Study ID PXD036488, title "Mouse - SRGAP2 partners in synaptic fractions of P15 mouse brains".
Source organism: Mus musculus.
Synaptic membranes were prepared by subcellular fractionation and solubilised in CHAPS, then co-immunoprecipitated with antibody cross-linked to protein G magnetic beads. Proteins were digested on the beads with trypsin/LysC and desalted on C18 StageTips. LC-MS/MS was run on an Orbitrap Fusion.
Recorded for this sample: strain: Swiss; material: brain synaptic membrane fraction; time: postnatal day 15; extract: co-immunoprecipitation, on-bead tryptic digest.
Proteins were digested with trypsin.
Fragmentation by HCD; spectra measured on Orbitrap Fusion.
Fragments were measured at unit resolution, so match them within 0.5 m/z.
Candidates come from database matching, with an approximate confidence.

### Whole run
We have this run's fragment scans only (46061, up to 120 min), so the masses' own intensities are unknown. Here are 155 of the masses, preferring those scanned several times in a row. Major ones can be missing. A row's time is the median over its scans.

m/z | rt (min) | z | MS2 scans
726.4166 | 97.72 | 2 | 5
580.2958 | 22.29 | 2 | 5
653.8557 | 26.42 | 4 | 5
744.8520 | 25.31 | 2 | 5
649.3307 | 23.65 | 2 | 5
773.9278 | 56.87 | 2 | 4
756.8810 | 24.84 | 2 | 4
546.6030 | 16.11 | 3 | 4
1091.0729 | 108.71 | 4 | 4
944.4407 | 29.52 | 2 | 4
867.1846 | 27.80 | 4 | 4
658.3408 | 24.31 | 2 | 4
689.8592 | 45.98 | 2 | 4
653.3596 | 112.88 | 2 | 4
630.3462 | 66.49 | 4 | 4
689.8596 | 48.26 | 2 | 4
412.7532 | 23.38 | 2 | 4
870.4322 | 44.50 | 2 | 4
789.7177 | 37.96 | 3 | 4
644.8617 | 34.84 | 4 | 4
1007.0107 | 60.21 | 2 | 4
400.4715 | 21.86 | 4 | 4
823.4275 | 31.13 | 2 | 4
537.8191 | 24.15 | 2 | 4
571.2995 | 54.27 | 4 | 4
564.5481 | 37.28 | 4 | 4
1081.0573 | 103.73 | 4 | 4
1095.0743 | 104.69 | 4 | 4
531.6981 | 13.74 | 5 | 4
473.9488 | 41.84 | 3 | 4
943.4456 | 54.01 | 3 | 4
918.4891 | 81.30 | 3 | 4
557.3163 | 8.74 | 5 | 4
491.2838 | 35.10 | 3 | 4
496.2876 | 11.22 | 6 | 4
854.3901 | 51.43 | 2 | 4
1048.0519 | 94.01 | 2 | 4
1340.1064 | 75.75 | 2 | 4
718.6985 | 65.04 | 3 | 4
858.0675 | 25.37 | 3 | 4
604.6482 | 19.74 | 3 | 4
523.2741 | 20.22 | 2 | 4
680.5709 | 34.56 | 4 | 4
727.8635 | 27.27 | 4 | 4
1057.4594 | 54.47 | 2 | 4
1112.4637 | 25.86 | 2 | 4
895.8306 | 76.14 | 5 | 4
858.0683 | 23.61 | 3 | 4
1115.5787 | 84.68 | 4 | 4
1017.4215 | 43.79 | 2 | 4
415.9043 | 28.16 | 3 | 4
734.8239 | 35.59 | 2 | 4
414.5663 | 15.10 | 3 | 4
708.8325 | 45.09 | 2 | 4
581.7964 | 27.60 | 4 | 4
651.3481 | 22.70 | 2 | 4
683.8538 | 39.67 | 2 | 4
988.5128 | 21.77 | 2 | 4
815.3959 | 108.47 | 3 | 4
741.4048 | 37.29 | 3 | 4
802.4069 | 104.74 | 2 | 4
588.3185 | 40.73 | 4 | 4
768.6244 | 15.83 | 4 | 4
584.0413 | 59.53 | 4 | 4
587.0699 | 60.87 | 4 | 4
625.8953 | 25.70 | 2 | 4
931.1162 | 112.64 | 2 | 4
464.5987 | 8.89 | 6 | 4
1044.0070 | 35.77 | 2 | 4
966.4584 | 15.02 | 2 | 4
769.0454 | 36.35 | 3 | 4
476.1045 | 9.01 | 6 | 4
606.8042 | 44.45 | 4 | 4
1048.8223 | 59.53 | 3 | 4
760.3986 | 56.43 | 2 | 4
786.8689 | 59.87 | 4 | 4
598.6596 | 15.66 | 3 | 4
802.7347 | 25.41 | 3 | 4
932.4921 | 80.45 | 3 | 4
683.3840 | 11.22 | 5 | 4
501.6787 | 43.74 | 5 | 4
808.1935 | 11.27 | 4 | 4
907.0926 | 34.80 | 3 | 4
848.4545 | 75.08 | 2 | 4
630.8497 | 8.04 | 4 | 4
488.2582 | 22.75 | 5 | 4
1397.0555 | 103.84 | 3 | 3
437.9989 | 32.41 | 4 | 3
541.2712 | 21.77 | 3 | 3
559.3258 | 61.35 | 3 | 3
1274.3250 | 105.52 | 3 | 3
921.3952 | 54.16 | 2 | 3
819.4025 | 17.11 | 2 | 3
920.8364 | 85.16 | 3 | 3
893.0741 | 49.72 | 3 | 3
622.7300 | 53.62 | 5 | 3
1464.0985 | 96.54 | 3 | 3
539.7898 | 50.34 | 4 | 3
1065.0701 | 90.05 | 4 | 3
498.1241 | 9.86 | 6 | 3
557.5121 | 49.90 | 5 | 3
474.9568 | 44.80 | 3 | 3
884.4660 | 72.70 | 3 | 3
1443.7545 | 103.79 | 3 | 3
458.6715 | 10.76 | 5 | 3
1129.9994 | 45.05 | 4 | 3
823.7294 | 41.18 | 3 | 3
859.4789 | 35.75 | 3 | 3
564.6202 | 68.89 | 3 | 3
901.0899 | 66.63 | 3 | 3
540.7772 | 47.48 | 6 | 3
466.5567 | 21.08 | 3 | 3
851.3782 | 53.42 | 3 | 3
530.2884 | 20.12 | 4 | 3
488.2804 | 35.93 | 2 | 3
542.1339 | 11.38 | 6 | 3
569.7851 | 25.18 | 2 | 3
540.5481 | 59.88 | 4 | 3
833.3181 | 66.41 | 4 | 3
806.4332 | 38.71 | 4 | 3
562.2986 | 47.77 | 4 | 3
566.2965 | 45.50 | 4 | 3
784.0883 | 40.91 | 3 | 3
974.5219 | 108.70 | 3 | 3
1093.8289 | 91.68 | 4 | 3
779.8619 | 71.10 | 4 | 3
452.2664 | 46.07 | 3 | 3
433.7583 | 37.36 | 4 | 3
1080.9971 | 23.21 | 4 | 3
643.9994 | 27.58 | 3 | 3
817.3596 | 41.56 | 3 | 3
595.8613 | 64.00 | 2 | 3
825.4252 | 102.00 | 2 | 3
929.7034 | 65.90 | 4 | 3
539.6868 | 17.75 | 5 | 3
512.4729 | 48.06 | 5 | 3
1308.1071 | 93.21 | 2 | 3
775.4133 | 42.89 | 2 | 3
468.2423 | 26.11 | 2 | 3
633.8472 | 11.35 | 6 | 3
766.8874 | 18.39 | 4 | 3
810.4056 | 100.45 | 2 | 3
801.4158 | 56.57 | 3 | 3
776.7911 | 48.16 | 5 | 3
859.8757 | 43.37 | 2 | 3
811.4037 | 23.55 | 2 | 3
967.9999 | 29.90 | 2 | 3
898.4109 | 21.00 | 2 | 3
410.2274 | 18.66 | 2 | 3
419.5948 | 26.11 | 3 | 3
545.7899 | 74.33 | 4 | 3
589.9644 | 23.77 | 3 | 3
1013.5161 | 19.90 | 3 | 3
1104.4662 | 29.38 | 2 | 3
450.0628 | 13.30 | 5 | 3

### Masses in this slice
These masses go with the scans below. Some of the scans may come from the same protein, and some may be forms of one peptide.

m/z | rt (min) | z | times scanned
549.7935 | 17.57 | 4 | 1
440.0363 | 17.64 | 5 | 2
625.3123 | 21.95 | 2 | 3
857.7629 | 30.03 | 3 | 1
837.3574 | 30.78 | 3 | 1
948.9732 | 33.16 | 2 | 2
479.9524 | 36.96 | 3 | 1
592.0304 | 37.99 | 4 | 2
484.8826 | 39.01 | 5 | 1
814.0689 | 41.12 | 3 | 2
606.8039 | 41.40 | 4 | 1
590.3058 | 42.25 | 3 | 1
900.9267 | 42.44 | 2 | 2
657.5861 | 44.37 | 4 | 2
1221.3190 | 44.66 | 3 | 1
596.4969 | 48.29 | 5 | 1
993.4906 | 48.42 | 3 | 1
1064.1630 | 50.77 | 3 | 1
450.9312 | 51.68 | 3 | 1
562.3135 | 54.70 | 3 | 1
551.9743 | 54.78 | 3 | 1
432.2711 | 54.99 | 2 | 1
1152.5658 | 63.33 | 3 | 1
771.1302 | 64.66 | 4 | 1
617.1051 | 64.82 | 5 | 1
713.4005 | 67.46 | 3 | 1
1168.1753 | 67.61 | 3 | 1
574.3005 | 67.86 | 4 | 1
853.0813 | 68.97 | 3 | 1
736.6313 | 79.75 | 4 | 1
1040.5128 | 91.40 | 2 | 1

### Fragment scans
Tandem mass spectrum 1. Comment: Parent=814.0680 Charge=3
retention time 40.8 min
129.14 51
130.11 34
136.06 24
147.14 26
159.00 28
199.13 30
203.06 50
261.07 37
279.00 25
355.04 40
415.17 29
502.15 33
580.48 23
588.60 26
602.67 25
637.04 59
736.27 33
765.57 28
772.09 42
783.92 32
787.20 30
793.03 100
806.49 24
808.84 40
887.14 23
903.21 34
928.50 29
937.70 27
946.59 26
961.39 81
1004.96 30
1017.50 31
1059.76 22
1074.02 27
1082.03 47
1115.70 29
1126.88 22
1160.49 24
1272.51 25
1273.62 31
Interpretation: MM(ox)EIM(ox)TREVQTNDLKEVVNK, fair, 65%; M(ox)MEIM(ox)TREVQTNDLKEVVNK, speculative, 25%
Too few site-determining ions to place the modification firmly.
Protein: Small ribosomal subunit protein eS1 (Rps3a, P97351)
Matched peaks (top candidate):
129.14  y1-H2O
147.14  y1
261.07  y2
279.00  b2
415.17  y7++
580.48  y10++
588.60  y5
765.57  b19+++
806.49  b13++
887.14  y15++
1017.50  y17++
1082.03  y18++

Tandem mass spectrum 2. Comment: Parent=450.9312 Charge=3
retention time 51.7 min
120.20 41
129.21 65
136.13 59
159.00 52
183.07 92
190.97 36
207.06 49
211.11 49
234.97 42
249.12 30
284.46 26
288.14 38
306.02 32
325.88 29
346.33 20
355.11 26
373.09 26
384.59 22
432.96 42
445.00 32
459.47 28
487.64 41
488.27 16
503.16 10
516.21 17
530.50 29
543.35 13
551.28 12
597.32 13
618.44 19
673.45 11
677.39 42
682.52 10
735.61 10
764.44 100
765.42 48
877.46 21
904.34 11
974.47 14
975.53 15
Interpretation: ASFAPISFAIKAK, firm, 99%
Protein: Splicing factor, suppressor of white-apricot homolog (Sfswap, Q3USH5)
Matched peaks:
120.20  Imm-F
129.21  y1-H2O
159.00  b2
288.14  b3-H2O
306.02  b3
325.88  y9+++
346.33  y3
445.00  precursor-H2O+++
459.47  y4
487.64  y9++
503.16  b10++
530.50  y5
597.32  y11++
677.39  y6
764.44  y7
765.42  y7 isotope
877.46  y8
974.47  y9

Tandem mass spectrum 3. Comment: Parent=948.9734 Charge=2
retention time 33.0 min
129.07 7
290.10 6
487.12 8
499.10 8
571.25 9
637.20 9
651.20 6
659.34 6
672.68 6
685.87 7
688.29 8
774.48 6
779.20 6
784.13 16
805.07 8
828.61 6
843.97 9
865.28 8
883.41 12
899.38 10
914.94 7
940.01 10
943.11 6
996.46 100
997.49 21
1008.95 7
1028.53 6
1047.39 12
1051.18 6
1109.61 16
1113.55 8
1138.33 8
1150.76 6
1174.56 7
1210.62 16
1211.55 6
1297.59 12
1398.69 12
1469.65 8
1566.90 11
Interpretation: GGSEPATSTLPAAAAATNGPR, firm, 99%
Protein: Ras-related protein Rab-26 (Rab26, Q504M8)
Matched peaks:
499.10  b6
659.34  a8
784.13  y17++
899.38  y10
940.01  precursor-H2O++
996.46  y11
997.49  y11 isotope
1109.61  y12
1210.62  y13
1211.55  b14
1297.59  y14
1398.69  y15
1469.65  y16
1566.90  y17

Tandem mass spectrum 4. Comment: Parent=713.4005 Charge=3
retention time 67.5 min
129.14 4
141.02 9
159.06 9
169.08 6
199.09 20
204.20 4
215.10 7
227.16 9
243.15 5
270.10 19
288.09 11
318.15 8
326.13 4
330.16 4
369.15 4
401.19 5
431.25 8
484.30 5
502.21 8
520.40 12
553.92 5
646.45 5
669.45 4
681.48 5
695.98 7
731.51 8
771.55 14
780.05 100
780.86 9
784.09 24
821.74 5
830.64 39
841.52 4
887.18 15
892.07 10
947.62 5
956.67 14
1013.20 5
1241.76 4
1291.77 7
Interpretation: ILETDPLQQGQALASALKNK, good, 90%
Protein: Guanine nucleotide-binding protein-like 3-like protein (Gnl3l, Q6PGG6)
Matched peaks:
129.14  y1-H2O
199.09  a2
227.16  b2
243.15  y2-H2O
484.30  y4-H2O
502.21  y4
669.45  b6
731.51  y7
784.09  y15++
841.52  y16++
892.07  y17++
947.62  y18-H2O++
956.67  y18++
1013.20  y19++

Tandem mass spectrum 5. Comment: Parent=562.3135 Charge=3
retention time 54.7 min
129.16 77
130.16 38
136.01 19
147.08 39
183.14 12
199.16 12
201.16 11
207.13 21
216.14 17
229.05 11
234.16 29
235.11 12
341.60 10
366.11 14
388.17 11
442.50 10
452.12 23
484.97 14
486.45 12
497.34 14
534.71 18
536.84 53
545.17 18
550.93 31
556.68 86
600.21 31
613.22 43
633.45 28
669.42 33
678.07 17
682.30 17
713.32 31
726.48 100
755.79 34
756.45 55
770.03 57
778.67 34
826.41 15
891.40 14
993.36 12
Interpretation: (ac)-SSRLGAVTATPGPTSLK, fair, 80%; anything else, speculative, 20%
Protein: Zinc finger protein 512 (Znf512, Q69Z99), if the peptide is right
Matched peaks:
129.16  y1-H2O
147.08  y1
199.16  b2-H2O
486.45  b4 or y10++
545.17  y5
556.68  precursor-H2O+++
600.21  y13++
682.30  y7-NH3
713.32  b7 or b15++
770.03  b16++
778.67  y16++

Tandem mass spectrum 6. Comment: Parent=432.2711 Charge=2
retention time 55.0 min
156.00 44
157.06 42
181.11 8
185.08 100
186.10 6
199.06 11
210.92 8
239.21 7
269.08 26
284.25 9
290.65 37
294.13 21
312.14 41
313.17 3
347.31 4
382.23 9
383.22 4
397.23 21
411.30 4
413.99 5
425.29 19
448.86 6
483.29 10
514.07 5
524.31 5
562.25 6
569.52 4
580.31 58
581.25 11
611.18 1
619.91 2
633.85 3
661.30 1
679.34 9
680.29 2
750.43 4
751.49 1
Interpretation: LAVFKSAK, good, 85%; anything else, speculative, 15%
Protein: HCLS1-binding protein 3 (Hs1bp3, Q3TC93)
Matched peaks:
185.08  b2
284.25  b3
290.65  y5++
562.25  y5-H2O
580.31  y5
581.25  y5 isotope
661.30  y6-H2O
679.34  y6
680.29  y6 isotope
750.43  y7
751.49  y7 isotope

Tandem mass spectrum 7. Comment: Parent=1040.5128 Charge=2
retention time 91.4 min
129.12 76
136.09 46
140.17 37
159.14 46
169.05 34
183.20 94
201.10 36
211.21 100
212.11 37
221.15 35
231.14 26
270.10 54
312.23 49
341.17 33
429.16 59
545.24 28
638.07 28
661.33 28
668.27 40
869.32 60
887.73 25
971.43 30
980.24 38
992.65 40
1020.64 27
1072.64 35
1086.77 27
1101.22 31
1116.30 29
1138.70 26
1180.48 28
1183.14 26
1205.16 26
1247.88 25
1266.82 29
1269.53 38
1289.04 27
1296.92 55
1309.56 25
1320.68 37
Interpretation: no confident match

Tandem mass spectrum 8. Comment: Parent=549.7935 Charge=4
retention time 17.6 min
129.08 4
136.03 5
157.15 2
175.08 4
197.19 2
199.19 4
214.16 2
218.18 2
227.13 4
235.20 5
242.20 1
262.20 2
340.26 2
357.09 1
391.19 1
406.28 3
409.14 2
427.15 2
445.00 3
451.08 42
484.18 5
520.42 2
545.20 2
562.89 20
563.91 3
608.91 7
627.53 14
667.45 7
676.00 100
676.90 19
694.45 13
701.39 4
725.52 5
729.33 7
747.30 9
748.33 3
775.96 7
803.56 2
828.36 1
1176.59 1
Interpretation: QIDSFGVVPESGSLKSPHRR, firm, 99%
Protein: Rab11 family-interacting protein 2 (Rab11fip2, G3XA57)
Matched peaks:
175.08  y1
214.16  a2
242.20  b2
451.08  y12+++
484.18  y13+++
562.89  y10++
608.91  b12++
627.53  y11++
676.00  y12++
725.52  y13++
729.33  b7-H2O
747.30  b7
748.33  b7 isotope
803.56  y15++

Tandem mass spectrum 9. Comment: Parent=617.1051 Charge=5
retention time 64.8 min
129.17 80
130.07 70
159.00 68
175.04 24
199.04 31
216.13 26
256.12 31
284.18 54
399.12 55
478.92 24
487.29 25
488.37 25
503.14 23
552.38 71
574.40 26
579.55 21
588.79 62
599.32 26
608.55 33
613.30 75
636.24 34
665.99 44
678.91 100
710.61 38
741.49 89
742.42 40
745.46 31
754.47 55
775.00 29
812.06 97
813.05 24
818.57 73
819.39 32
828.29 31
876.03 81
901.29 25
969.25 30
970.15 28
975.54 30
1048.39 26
Interpretation: KNPFEESSEPWDSSMNLFSKPIEVRK, firm, 98%
Protein: Rab11 family-interacting protein 2 (Rab11fip2, G3XA57)
Matched peaks:
129.17  y1-H2O
159.00  Imm-W
478.92  y8++
487.29  b4
552.38  y9++
599.32  b5-NH3
678.91  y17+++
741.49  y6
742.42  y6 isotope
745.46  b6
775.00  y13++
818.57  y14++
876.03  y15++
901.29  b8-H2O
969.25  y16++
1048.39  b9

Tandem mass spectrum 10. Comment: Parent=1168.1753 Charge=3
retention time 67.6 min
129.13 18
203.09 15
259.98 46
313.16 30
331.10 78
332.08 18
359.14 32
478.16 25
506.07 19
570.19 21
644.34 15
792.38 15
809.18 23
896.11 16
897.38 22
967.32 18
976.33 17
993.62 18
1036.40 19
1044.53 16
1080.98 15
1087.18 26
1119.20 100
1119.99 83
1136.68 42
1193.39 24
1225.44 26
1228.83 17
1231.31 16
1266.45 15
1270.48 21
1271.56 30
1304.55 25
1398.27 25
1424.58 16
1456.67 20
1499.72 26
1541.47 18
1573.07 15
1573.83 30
Interpretation: SDGVFSDTSSAIVPSTHM(ox)PDANPEFSSGEMQMK, good, 90%
Protein: Rab11 family-interacting protein 2 (Rab11fip2, G3XA57)
Matched peaks:
129.13  y1-H2O
203.09  b2
259.98  b3
331.10  a4
359.14  b4
478.16  a5
506.07  b5
809.18  b8
896.11  b9
897.38  y8
967.32  b19++ or y17-H2O++
976.33  y17++
1036.40  b11-H2O
1044.53  y9
1119.20  y20++
1225.44  y22++
1266.45  b13
1270.48  y11
1304.55  y24++
1398.27  y26++
1573.07  y29++

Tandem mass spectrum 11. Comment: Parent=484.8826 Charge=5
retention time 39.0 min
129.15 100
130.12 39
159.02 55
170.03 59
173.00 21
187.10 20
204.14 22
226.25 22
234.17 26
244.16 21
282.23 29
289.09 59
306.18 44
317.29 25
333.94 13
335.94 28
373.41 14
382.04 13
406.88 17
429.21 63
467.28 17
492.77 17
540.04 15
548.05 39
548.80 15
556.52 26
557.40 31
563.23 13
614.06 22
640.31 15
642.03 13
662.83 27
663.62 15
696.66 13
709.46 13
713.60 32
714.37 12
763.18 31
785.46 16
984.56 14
Interpretation: WFPTHVQVTVLQAKDLKPKGK, firm, 99%
Protein: Rab11 family-interacting protein 2 (Rab11fip2, G3XA57)
Matched peaks:
129.15  y1-H2O
159.02  Imm-W
187.10  y2-NH3
204.14  y2
306.18  a2
335.94  y6++
429.21  y4
492.77  y9++
557.40  y5
662.83  y12++
696.66  y19+++
713.60  y13++
763.18  y14++
785.46  y7
984.56  y9

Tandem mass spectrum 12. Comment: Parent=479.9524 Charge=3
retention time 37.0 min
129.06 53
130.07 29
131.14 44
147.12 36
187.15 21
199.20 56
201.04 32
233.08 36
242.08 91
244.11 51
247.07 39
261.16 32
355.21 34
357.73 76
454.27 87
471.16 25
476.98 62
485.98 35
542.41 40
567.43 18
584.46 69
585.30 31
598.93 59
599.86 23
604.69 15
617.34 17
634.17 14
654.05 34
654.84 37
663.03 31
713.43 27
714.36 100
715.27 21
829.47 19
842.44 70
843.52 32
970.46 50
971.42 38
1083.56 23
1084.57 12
Interpretation: IQLLQEEPRLAK, firm, 99%
Protein: Myomegalin (Pde4dip, Q80YT7)
Matched peaks:
129.06  y1-H2O
147.12  y1
242.08  b2
244.11  y4++
355.21  b3
485.98  y8++
542.41  y9++
567.43  y5-NH3
584.46  y5
585.30  y5 isotope
598.93  y10++
663.03  y11++
713.43  y6
842.44  y7
843.52  y7 isotope
970.46  y8
971.42  y8 isotope
1083.56  y9
1084.57  y9 isotope

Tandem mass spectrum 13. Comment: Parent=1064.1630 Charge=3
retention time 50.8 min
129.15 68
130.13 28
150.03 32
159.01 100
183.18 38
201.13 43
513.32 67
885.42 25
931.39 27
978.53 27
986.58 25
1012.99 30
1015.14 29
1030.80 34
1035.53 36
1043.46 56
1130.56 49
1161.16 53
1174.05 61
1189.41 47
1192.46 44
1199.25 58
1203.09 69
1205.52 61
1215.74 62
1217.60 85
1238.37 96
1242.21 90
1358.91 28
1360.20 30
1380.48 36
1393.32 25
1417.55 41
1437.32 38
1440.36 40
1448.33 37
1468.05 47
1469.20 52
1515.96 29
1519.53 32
Interpretation: GDADTRTNSPDLDSQSLSLSSGTDQEPLQR, good, 90%
Protein: Actin-binding LIM protein 2 (Ablim2, Q8BL65)
Matched peaks:
513.32  y4
885.42  y7
931.39  b18++
978.53  b19-H2O++
986.58  y8
1030.80  b20++ or y19++
1043.46  y9
1130.56  y10
1217.60  y11
1417.55  y13

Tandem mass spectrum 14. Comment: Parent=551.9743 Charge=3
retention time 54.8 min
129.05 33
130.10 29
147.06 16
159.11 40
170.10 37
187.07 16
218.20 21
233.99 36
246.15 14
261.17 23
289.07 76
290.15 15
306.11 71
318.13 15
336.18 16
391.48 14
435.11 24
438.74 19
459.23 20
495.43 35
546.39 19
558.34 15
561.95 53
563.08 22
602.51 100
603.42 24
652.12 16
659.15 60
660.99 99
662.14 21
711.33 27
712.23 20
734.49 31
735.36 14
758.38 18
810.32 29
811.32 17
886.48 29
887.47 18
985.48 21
Interpretation: WFPTHVQVTVLQAK, firm, 99%
Protein: Rab11 family-interacting protein 2 (Rab11fip2, G3XA57)
Matched peaks:
129.05  y1-H2O
147.06  y1
159.11  Imm-W
218.20  y2
306.11  a2
459.23  y4
558.34  y5
561.95  y10++
659.15  y6
660.99  y12++
734.49  y13++
758.38  y7
886.48  y8
887.47  y8 isotope
985.48  y9

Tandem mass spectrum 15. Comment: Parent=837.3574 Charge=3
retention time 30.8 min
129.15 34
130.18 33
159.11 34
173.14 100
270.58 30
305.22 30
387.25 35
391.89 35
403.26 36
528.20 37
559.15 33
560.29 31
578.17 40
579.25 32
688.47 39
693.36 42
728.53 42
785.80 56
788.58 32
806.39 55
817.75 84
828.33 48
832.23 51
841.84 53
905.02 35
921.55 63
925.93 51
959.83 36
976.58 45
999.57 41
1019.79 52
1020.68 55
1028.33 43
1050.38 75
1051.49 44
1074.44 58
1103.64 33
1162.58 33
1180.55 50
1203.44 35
Interpretation: SLGKDGGLDDDEEEEDLDEGSGTK, good, 90%
Protein: General transcription factor 3C polypeptide 1 (Gtf3c1, Q8K284)
Matched peaks:
129.15  y1-H2O
173.14  a2
305.22  y3
578.17  y6
693.36  y7
728.53  b8
806.39  y8
921.55  y9
1050.38  y10
1051.49  y10 isotope
1103.64  b21++

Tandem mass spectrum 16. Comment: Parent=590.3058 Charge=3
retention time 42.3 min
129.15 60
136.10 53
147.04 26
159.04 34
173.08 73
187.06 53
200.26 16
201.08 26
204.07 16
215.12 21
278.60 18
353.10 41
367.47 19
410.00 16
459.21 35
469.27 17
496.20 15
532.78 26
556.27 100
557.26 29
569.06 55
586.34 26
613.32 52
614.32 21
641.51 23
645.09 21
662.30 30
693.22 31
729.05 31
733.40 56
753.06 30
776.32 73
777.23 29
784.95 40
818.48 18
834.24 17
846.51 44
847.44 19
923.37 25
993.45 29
Interpretation: SLYRNVLM(ox)YGPPGTGK, firm, 99%
Protein: ATPase family AAA domain-containing protein 3A (Atad3a, Q925I1)
Matched peaks:
129.15  y1-H2O
136.10  Imm-Y
147.04  y1
173.08  a2
187.06  y2-NH3
201.08  b2
204.07  y2
278.60  y6++
367.47  b6++
459.21  y5
469.27  y13+++
556.27  y6
557.26  y6 isotope
613.32  y7
614.32  y7 isotope
733.40  b6
776.32  y8
777.23  y8 isotope
784.95  y14++
818.48  a7
846.51  b7
847.44  b7 isotope
923.37  y9
993.45  b8

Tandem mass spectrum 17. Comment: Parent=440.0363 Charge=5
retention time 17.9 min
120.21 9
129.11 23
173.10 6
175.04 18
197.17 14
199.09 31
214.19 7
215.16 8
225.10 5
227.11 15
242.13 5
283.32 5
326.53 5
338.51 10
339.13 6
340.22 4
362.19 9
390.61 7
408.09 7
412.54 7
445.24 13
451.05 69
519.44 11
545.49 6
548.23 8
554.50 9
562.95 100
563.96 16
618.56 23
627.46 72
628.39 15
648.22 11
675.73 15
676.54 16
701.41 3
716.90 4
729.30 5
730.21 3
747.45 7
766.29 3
Same neutral mass as scan 8, in a different charge state and at about the same time. Shared peaks include scan 8's b2, b7, y1, y10++, y11++, y12++ and y12+++.
Interpretation: QIDSFGVVPESGSLKSPHRR, firm, 99%
Protein: Rab11 family-interacting protein 2 (Rab11fip2, G3XA57)
Matched peaks:
120.21  Imm-F
175.04  y1
214.19  a2
225.10  b2-NH3
242.13  b2
283.32  y4++
339.13  b3-H2O
451.05  y12+++
519.44  y9++
548.23  y4-NH3
562.95  y10++
627.46  y11++
648.22  b6
675.73  y12++
729.30  b7-H2O
747.45  b7

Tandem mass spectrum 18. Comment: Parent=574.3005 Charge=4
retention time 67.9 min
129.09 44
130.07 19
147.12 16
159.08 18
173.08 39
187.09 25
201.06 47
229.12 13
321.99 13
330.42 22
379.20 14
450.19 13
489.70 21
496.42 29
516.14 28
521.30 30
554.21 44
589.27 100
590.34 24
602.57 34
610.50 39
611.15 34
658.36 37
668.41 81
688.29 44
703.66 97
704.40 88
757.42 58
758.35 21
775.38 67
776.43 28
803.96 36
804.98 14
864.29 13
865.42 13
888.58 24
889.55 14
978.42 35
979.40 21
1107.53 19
Interpretation: GRVFEVSLADLQ(deam)NDEVAFRK, good, 85%; GRVFEVSLADLQN(deam)DEVAFRK, speculative, 10%
Too few site-determining ions to place the modification firmly.
Protein: Small ribosomal subunit protein eS1 (Rps3a, P97351)
Matched peaks (top candidate):
129.09  y1-H2O
147.12  y1
450.19  y3
489.70  y8++
521.30  y4
554.21  y9++
589.27  b5
590.34  b5 isotope
610.50  y10++
668.41  y11++
688.29  b6
703.66  y12++
775.38  b7
776.43  b7 isotope
803.96  y14++
864.29  y7
888.58  b8
889.55  b8 isotope
978.42  y8
979.40  y8 isotope
1107.53  y9

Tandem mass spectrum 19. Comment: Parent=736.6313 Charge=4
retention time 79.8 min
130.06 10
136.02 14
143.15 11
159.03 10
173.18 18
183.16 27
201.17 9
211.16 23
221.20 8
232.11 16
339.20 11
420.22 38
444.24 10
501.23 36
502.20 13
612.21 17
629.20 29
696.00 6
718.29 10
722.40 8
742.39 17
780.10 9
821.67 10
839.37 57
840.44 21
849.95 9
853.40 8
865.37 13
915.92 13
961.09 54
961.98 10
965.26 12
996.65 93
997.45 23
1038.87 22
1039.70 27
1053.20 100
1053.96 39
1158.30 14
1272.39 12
Interpretation: LRSFSMQDLTLIRDEDALPLQGPDGR, good, 90%
Protein: Receptor expression-enhancing protein 2 (Reep2, Q8VCD6)
Matched peaks:
136.02  b2++
232.11  y2
339.20  b3-H2O
420.22  y8++
444.24  y4
501.23  y5
502.20  y5 isotope
612.21  y6-NH3
629.20  y6
722.40  b6
742.39  y7
839.37  y8
840.44  y8 isotope
961.09  b16++
996.65  b17++
1053.20  b18++
1158.30  b20++

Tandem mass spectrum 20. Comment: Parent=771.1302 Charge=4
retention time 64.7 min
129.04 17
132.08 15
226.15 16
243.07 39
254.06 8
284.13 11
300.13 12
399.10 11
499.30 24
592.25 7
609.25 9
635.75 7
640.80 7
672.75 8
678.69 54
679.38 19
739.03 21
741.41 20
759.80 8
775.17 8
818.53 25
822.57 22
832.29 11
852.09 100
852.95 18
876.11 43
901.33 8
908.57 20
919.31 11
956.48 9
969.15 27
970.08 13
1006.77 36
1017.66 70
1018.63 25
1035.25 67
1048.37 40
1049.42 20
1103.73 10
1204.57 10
The same neutral mass as scan 9, in a different charge state and at about the same time. Shared peaks include that scan's b9, y6, y14++, y15++, y16++ and y17+++.
Interpretation: KNPFEESSEPWDSSMNLFSKPIEVRK, firm, 99%
Protein: Rab11 family-interacting protein 2 (Rab11fip2, G3XA57)
Matched peaks:
129.04  y1-H2O
226.15  b2-NH3
243.07  b2
672.75  y17-H2O+++
678.69  y17+++
741.41  y6
818.53  y14++
832.29  b7
876.11  y15++
901.33  b8-H2O
919.31  b8
956.48  y8
969.15  y16++
1017.66  y17++
1048.37  b9
1049.42  b9 isotope
1103.73  y9

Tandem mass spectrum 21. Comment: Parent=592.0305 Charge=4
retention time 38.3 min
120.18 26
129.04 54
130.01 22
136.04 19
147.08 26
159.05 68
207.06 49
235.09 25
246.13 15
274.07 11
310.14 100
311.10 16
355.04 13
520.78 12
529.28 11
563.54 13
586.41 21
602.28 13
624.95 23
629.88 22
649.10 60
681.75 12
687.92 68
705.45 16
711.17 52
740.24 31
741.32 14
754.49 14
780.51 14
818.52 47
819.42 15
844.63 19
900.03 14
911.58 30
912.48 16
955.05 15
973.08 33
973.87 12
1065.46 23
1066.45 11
Interpretation: FSWGAEGQKPGFGYGGRASDYK, good, 90%
Protein: Isoform 4 of Myelin basic protein (Mbp, P04370-4) (or a close relative)
Matched peaks:
120.18  Imm-F
129.04  y1-H2O
136.04  Imm-Y
147.08  y1
159.05  Imm-W
207.06  a2
235.09  b2
310.14  y2
563.54  y16+++
649.10  y19+++
687.92  y13++
711.17  y20+++
740.24  y21+++
844.63  y16++
900.03  y17-H2O++
973.08  y19++

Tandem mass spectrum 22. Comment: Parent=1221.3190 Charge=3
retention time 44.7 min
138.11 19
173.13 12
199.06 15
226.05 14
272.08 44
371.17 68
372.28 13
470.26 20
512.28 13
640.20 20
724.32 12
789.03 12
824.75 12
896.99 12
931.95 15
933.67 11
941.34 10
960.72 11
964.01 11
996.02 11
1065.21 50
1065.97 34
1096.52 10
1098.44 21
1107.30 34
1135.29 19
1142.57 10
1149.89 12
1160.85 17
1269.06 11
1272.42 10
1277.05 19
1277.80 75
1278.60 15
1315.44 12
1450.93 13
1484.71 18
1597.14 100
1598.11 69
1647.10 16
Interpretation: TAVVVPQSQAQPATAPQAAAAQEPGQIQAPVRQQPK, good, 90%
Protein: AP2-associated protein kinase 1 (Aak1, Q3UHJ0)
Matched peaks:
173.13  b2
226.05  y2-H2O
272.08  b3
371.17  b4
470.26  b5
724.32  y13++
1065.21  y31+++
1107.30  y21++
1142.57  y22++
1277.05  y25++
1484.71  y29++
1597.14  y31++

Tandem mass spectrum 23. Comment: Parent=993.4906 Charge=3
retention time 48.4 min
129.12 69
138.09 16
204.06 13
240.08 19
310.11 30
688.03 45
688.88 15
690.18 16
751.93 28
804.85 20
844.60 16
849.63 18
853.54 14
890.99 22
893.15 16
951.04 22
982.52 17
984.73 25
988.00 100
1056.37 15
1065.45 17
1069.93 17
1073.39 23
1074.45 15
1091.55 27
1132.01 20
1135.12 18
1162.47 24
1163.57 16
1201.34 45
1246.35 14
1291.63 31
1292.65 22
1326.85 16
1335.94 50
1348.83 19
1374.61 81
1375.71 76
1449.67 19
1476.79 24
Relative to scan 21, the neutral mass is about 613.36 Da heavier. The peaks in common include that scan's y2, y13++ and y16++.
Interpretation: GLSLSRFSWGAEGQKPGFGYGGRASDYK, good, 90%
Protein: Isoform 4 of Myelin basic protein (Mbp, P04370-4) (or a close relative)
Matched peaks:
129.12  y1-H2O
240.08  b3-H2O
310.11  y2
688.03  y13++
751.93  y14++
844.60  y16++
853.54  y8
1056.37  y10-NH3
1073.39  y10
1074.45  y10 isotope
1091.55  b10
1162.47  b11
1163.57  b11 isotope
1291.63  b12
1292.65  b12 isotope
1348.83  b13
1374.61  y13
1375.71  y13 isotope
1476.79  b14

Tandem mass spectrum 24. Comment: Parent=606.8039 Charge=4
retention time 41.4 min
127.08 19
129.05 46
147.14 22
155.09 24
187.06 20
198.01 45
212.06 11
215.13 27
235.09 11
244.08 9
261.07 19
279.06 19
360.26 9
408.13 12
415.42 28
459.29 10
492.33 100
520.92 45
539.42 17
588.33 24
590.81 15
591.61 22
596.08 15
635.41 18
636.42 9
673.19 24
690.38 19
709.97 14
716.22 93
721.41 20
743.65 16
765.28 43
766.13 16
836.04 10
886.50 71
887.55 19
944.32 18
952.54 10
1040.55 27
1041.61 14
Interpretation: M(ox)MEIMTREVQTNDLKEVVNK, tentative, 55%; MM(ox)EIMTREVQTNDLKEVVNK, tentative, 45%
Too few site-determining ions to place the modification firmly.
Protein: Small ribosomal subunit protein eS1 (Rps3a, P97351)
Matched peaks (top candidate):
129.05  y1-H2O
147.14  y1
244.08  y2-NH3
261.07  y2
279.06  b2
360.26  y3
408.13  b3
415.42  y7++
459.29  y4
520.92  b4
588.33  y5
635.41  y16+++ or y11-H2O++
673.19  y17+++
716.22  y6
886.50  y15++
944.32  y8
952.54  y16++
1040.55  y9-H2O
1041.61  y9-H2O isotope

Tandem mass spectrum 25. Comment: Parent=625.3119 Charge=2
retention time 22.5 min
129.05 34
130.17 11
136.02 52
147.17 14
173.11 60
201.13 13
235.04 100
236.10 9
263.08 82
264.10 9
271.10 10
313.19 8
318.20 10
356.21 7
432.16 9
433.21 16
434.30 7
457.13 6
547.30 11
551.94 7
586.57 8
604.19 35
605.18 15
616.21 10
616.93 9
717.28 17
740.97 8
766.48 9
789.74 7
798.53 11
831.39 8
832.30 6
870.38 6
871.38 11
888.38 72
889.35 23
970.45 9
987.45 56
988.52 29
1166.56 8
Interpretation: no reliable match

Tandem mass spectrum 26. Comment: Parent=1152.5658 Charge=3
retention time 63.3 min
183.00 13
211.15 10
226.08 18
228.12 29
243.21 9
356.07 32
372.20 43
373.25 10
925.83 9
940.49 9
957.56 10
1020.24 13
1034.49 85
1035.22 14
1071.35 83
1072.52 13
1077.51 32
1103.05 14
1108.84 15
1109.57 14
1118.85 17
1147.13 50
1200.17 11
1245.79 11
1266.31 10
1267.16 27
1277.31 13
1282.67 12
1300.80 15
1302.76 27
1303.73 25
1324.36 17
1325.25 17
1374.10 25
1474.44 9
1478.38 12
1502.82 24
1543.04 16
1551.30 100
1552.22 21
Interpretation: LNQPGSIVDEGEHSFGRQSDPFTNVTASLPQK, good, 90%
Protein: Rab11 family-interacting protein 2 (Rab11fip2, G3XA57)
Matched peaks:
211.15  b2-NH3
228.12  b2
243.21  y4++
356.07  b3
372.20  y3
373.25  y3 isotope
940.49  y9-NH3
957.56  y9
1020.24  b19++
1034.49  y29+++
1077.51  b20++
1302.76  y12
1303.73  y12 isotope
1324.36  y24++
1374.10  y25++
1543.04  b29++

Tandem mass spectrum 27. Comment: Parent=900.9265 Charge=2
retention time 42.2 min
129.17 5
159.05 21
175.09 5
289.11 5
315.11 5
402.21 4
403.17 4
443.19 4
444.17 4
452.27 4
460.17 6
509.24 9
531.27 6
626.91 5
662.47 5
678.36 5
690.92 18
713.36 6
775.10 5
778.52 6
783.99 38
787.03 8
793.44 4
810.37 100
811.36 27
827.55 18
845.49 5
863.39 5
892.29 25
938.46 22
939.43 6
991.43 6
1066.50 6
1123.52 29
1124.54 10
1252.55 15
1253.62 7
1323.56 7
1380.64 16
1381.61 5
Interpretation: FSWGAEGQKPGFGYGGR, firm, 99%
Protein: Isoform 4 of Myelin basic protein (Mbp, P04370-4) (or a close relative)
Matched peaks:
159.05  Imm-W
175.09  y1
289.11  y3
403.17  b3-H2O
452.27  y4
460.17  b4-H2O
509.24  y5
531.27  b5-H2O
626.91  y12++
662.47  y13++
678.36  b6
690.92  y14++
713.36  y7
783.99  y15++
793.44  y8-NH3
810.37  y8
811.36  y8 isotope
827.55  y16++
863.39  b8
938.46  y9
939.43  y9 isotope
991.43  b9
1066.50  y10
1123.52  y11
1124.54  y11 isotope
1252.55  y12
1253.62  y12 isotope
1323.56  y13
1380.64  y14
1381.61  y14 isotope

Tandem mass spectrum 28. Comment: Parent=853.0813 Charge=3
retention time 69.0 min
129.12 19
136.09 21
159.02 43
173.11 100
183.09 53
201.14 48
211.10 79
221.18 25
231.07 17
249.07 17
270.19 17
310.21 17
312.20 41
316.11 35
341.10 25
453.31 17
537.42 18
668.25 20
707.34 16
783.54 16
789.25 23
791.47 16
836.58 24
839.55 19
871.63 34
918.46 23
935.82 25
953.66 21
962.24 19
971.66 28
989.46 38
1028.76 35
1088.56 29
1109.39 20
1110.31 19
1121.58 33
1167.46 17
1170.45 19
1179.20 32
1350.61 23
Interpretation: SLDWNAEYEVYVVAENQQGKSK, firm, 99%
Protein: Neural cell adhesion molecule 1 (Ncam1, P13595)
Matched peaks:
129.12  y1-H2O
136.09  Imm-Y
159.02  Imm-W
173.11  a2
183.09  b2-H2O
201.14  b2
316.11  b3
789.25  y7
871.63  y15++
918.46  y8
935.82  y16++
971.66  y17++
989.46  y9
1028.76  y18++
1088.56  y10
1121.58  y19++
1179.20  y20++
1350.61  y12

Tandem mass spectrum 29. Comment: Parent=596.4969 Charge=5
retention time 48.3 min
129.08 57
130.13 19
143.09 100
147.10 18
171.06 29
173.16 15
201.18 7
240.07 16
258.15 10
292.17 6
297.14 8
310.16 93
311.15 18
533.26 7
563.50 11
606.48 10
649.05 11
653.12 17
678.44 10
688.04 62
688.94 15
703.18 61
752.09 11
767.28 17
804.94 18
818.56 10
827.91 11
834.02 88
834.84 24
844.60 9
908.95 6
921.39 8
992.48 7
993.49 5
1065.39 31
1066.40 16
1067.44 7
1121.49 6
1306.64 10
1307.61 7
Same neutral mass as scan 23, in a different charge state and at about the same time. Shared peaks include scan 23's y2, y13++, y14++ and y16++.
Interpretation: GLSLSRFSWGAEGQKPGFGYGGRASDYK, good, 90%
Protein: Isoform 4 of Myelin basic protein (Mbp, P04370-4) (or a close relative)
Matched peaks:
129.08  y1-H2O
143.09  a2
147.10  y1
171.06  b2
240.07  b3-H2O
258.15  b3
310.16  y2
563.50  y16+++
606.48  y17+++
649.05  y19+++ or b19-H2O+++
688.04  y13++
752.09  y14++
844.60  y16++
908.95  y17++

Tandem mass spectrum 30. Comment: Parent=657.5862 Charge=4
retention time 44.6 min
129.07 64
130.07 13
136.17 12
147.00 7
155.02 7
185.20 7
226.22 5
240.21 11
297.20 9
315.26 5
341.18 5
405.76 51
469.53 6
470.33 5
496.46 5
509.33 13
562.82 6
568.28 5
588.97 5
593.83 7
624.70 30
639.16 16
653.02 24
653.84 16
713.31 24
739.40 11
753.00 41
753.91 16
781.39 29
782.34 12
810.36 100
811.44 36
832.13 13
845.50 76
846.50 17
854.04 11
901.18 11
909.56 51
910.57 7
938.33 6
Compared with scan 27, this peptide measures about 826.48 Da heavier. Shared peaks include that scan's y5, y7, y8 and y9.
Interpretation: GRGLSLSRFSWGAEGQKPGFGYGGR, good, 90%
Protein: Isoform 4 of Myelin basic protein (Mbp, P04370-4) (or a close relative)
Matched peaks:
405.76  y8++
509.33  y5
624.70  b11++
639.16  b18+++ or y6-NH3
713.31  y7
753.00  b14++
781.39  b15++
810.36  y8
811.44  y8 isotope
845.50  b16++
901.18  y17++ or b17-NH3++
909.56  b17++
938.33  y9

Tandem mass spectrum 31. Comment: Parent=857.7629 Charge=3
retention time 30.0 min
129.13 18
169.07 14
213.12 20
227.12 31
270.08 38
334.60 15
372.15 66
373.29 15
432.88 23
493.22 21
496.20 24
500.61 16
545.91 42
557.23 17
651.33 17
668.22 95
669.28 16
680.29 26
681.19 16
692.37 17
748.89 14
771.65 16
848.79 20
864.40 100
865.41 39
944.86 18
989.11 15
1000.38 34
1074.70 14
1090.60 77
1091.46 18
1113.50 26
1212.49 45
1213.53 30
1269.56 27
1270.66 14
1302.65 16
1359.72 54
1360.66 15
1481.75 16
Interpretation: AGKEQGGNEELVGPDPEPVPAQPQK, good, 90%
Protein: Zinc finger protein 512 (Znf512, Q69Z99)
Matched peaks:
334.60  y6++
372.15  y3
373.29  y3 isotope
432.88  y8++
496.20  b5-H2O
500.61  b10++
545.91  y10++
557.23  b11++
651.33  y6-NH3
668.22  y6
669.28  y6 isotope
680.29  y13++
864.40  y8
865.41  y8 isotope
1000.38  b10
1090.60  y10
1091.46  y10 isotope
1113.50  b11
1212.49  b12
1213.53  b12 isotope
1269.56  b13
1270.66  b13 isotope
1302.65  y12
1359.72  y13
1360.66  y13 isotope
1481.75  b15

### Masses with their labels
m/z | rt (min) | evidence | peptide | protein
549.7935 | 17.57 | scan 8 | QIDSFGVVPESGSLKSPHRR | Rab11fip2
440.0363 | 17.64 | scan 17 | QIDSFGVVPESGSLKSPHRR | Rab11fip2
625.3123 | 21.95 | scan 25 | unknown | -
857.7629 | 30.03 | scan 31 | AGKEQGGNEELVGPDPEPVPAQPQK | Znf512
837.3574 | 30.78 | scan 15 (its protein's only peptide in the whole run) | SLGKDGGLDDDEEEEDLDEGSGTK | Gtf3c1 (rests on one peptide)
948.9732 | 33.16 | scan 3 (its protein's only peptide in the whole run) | GGSEPATSTLPAAAAATNGPR | Rab26 (rests on one peptide)
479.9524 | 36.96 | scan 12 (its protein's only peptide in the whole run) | IQLLQEEPRLAK | Pde4dip (rests on one peptide)
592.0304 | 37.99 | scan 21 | FSWGAEGQKPGFGYGGRASDYK | Mbp (or a close relative)
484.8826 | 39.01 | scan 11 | WFPTHVQVTVLQAKDLKPKGK | Rab11fip2
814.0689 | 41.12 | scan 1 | MM(ox)EIM(ox)TREVQTNDLKEVVNK (site uncertain) | Rps3a
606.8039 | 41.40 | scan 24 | M(ox)MEIMTREVQTNDLKEVVNK (site uncertain) | Rps3a
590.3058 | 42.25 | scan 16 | SLYRNVLM(ox)YGPPGTGK | Atad3a
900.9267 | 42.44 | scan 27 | FSWGAEGQKPGFGYGGR | Mbp (or a close relative)
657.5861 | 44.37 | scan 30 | GRGLSLSRFSWGAEGQKPGFGYGGR | Mbp (or a close relative)
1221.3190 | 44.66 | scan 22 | TAVVVPQSQAQPATAPQAAAAQEPGQIQAPVRQQPK | Aak1
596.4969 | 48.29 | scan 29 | GLSLSRFSWGAEGQKPGFGYGGRASDYK | Mbp (or a close relative)
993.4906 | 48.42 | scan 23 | GLSLSRFSWGAEGQKPGFGYGGRASDYK | Mbp (or a close relative)
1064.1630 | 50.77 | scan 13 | GDADTRTNSPDLDSQSLSLSSGTDQEPLQR | Ablim2
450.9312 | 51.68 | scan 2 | ASFAPISFAIKAK | Sfswap
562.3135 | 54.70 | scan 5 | (ac)-SSRLGAVTATPGPTSLK (uncertain) | Znf512, if the peptide is right
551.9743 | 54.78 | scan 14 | WFPTHVQVTVLQAK | Rab11fip2
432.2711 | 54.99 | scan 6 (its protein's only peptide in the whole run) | LAVFKSAK | Hs1bp3 (rests on one peptide)
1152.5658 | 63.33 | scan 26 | LNQPGSIVDEGEHSFGRQSDPFTNVTASLPQK | Rab11fip2
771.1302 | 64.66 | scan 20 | KNPFEESSEPWDSSMNLFSKPIEVRK | Rab11fip2
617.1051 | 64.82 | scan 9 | KNPFEESSEPWDSSMNLFSKPIEVRK | Rab11fip2
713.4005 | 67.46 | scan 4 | ILETDPLQQGQALASALKNK | Gnl3l
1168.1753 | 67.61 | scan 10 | SDGVFSDTSSAIVPSTHM(ox)PDANPEFSSGEMQMK | Rab11fip2
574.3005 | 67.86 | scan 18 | GRVFEVSLADLQ(deam)NDEVAFRK (site uncertain) | Rps3a
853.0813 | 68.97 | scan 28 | SLDWNAEYEVYVVAENQQGKSK | Ncam1
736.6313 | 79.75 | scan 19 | LRSFSMQDLTLIRDEDALPLQGPDGR | Reep2
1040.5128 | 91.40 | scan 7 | unknown | -

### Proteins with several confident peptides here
- Scans 1, 18 and 24: 2 peptides of Small ribosomal subunit protein eS1 (Rps3a, P97351). These scans cover residues 64-83 and 168-187 of its 264 residues.
- Scans 8, 9, 10, 11, 14, 17, 20 and 26: 6 peptides of Rab11 family-interacting protein 2 (Rab11fip2, G3XA57). These scans cover residues 10-30, 176-208, 255-274, 283-314 and 322-347 of its 512 residues.
- Scans 21, 23, 27, 29 and 30: 4 peptides of Isoform 4 of Myelin basic protein (Mbp, P04370-4). These scans cover residues 130-159 of its 195 residues. Each could also come from a close relative.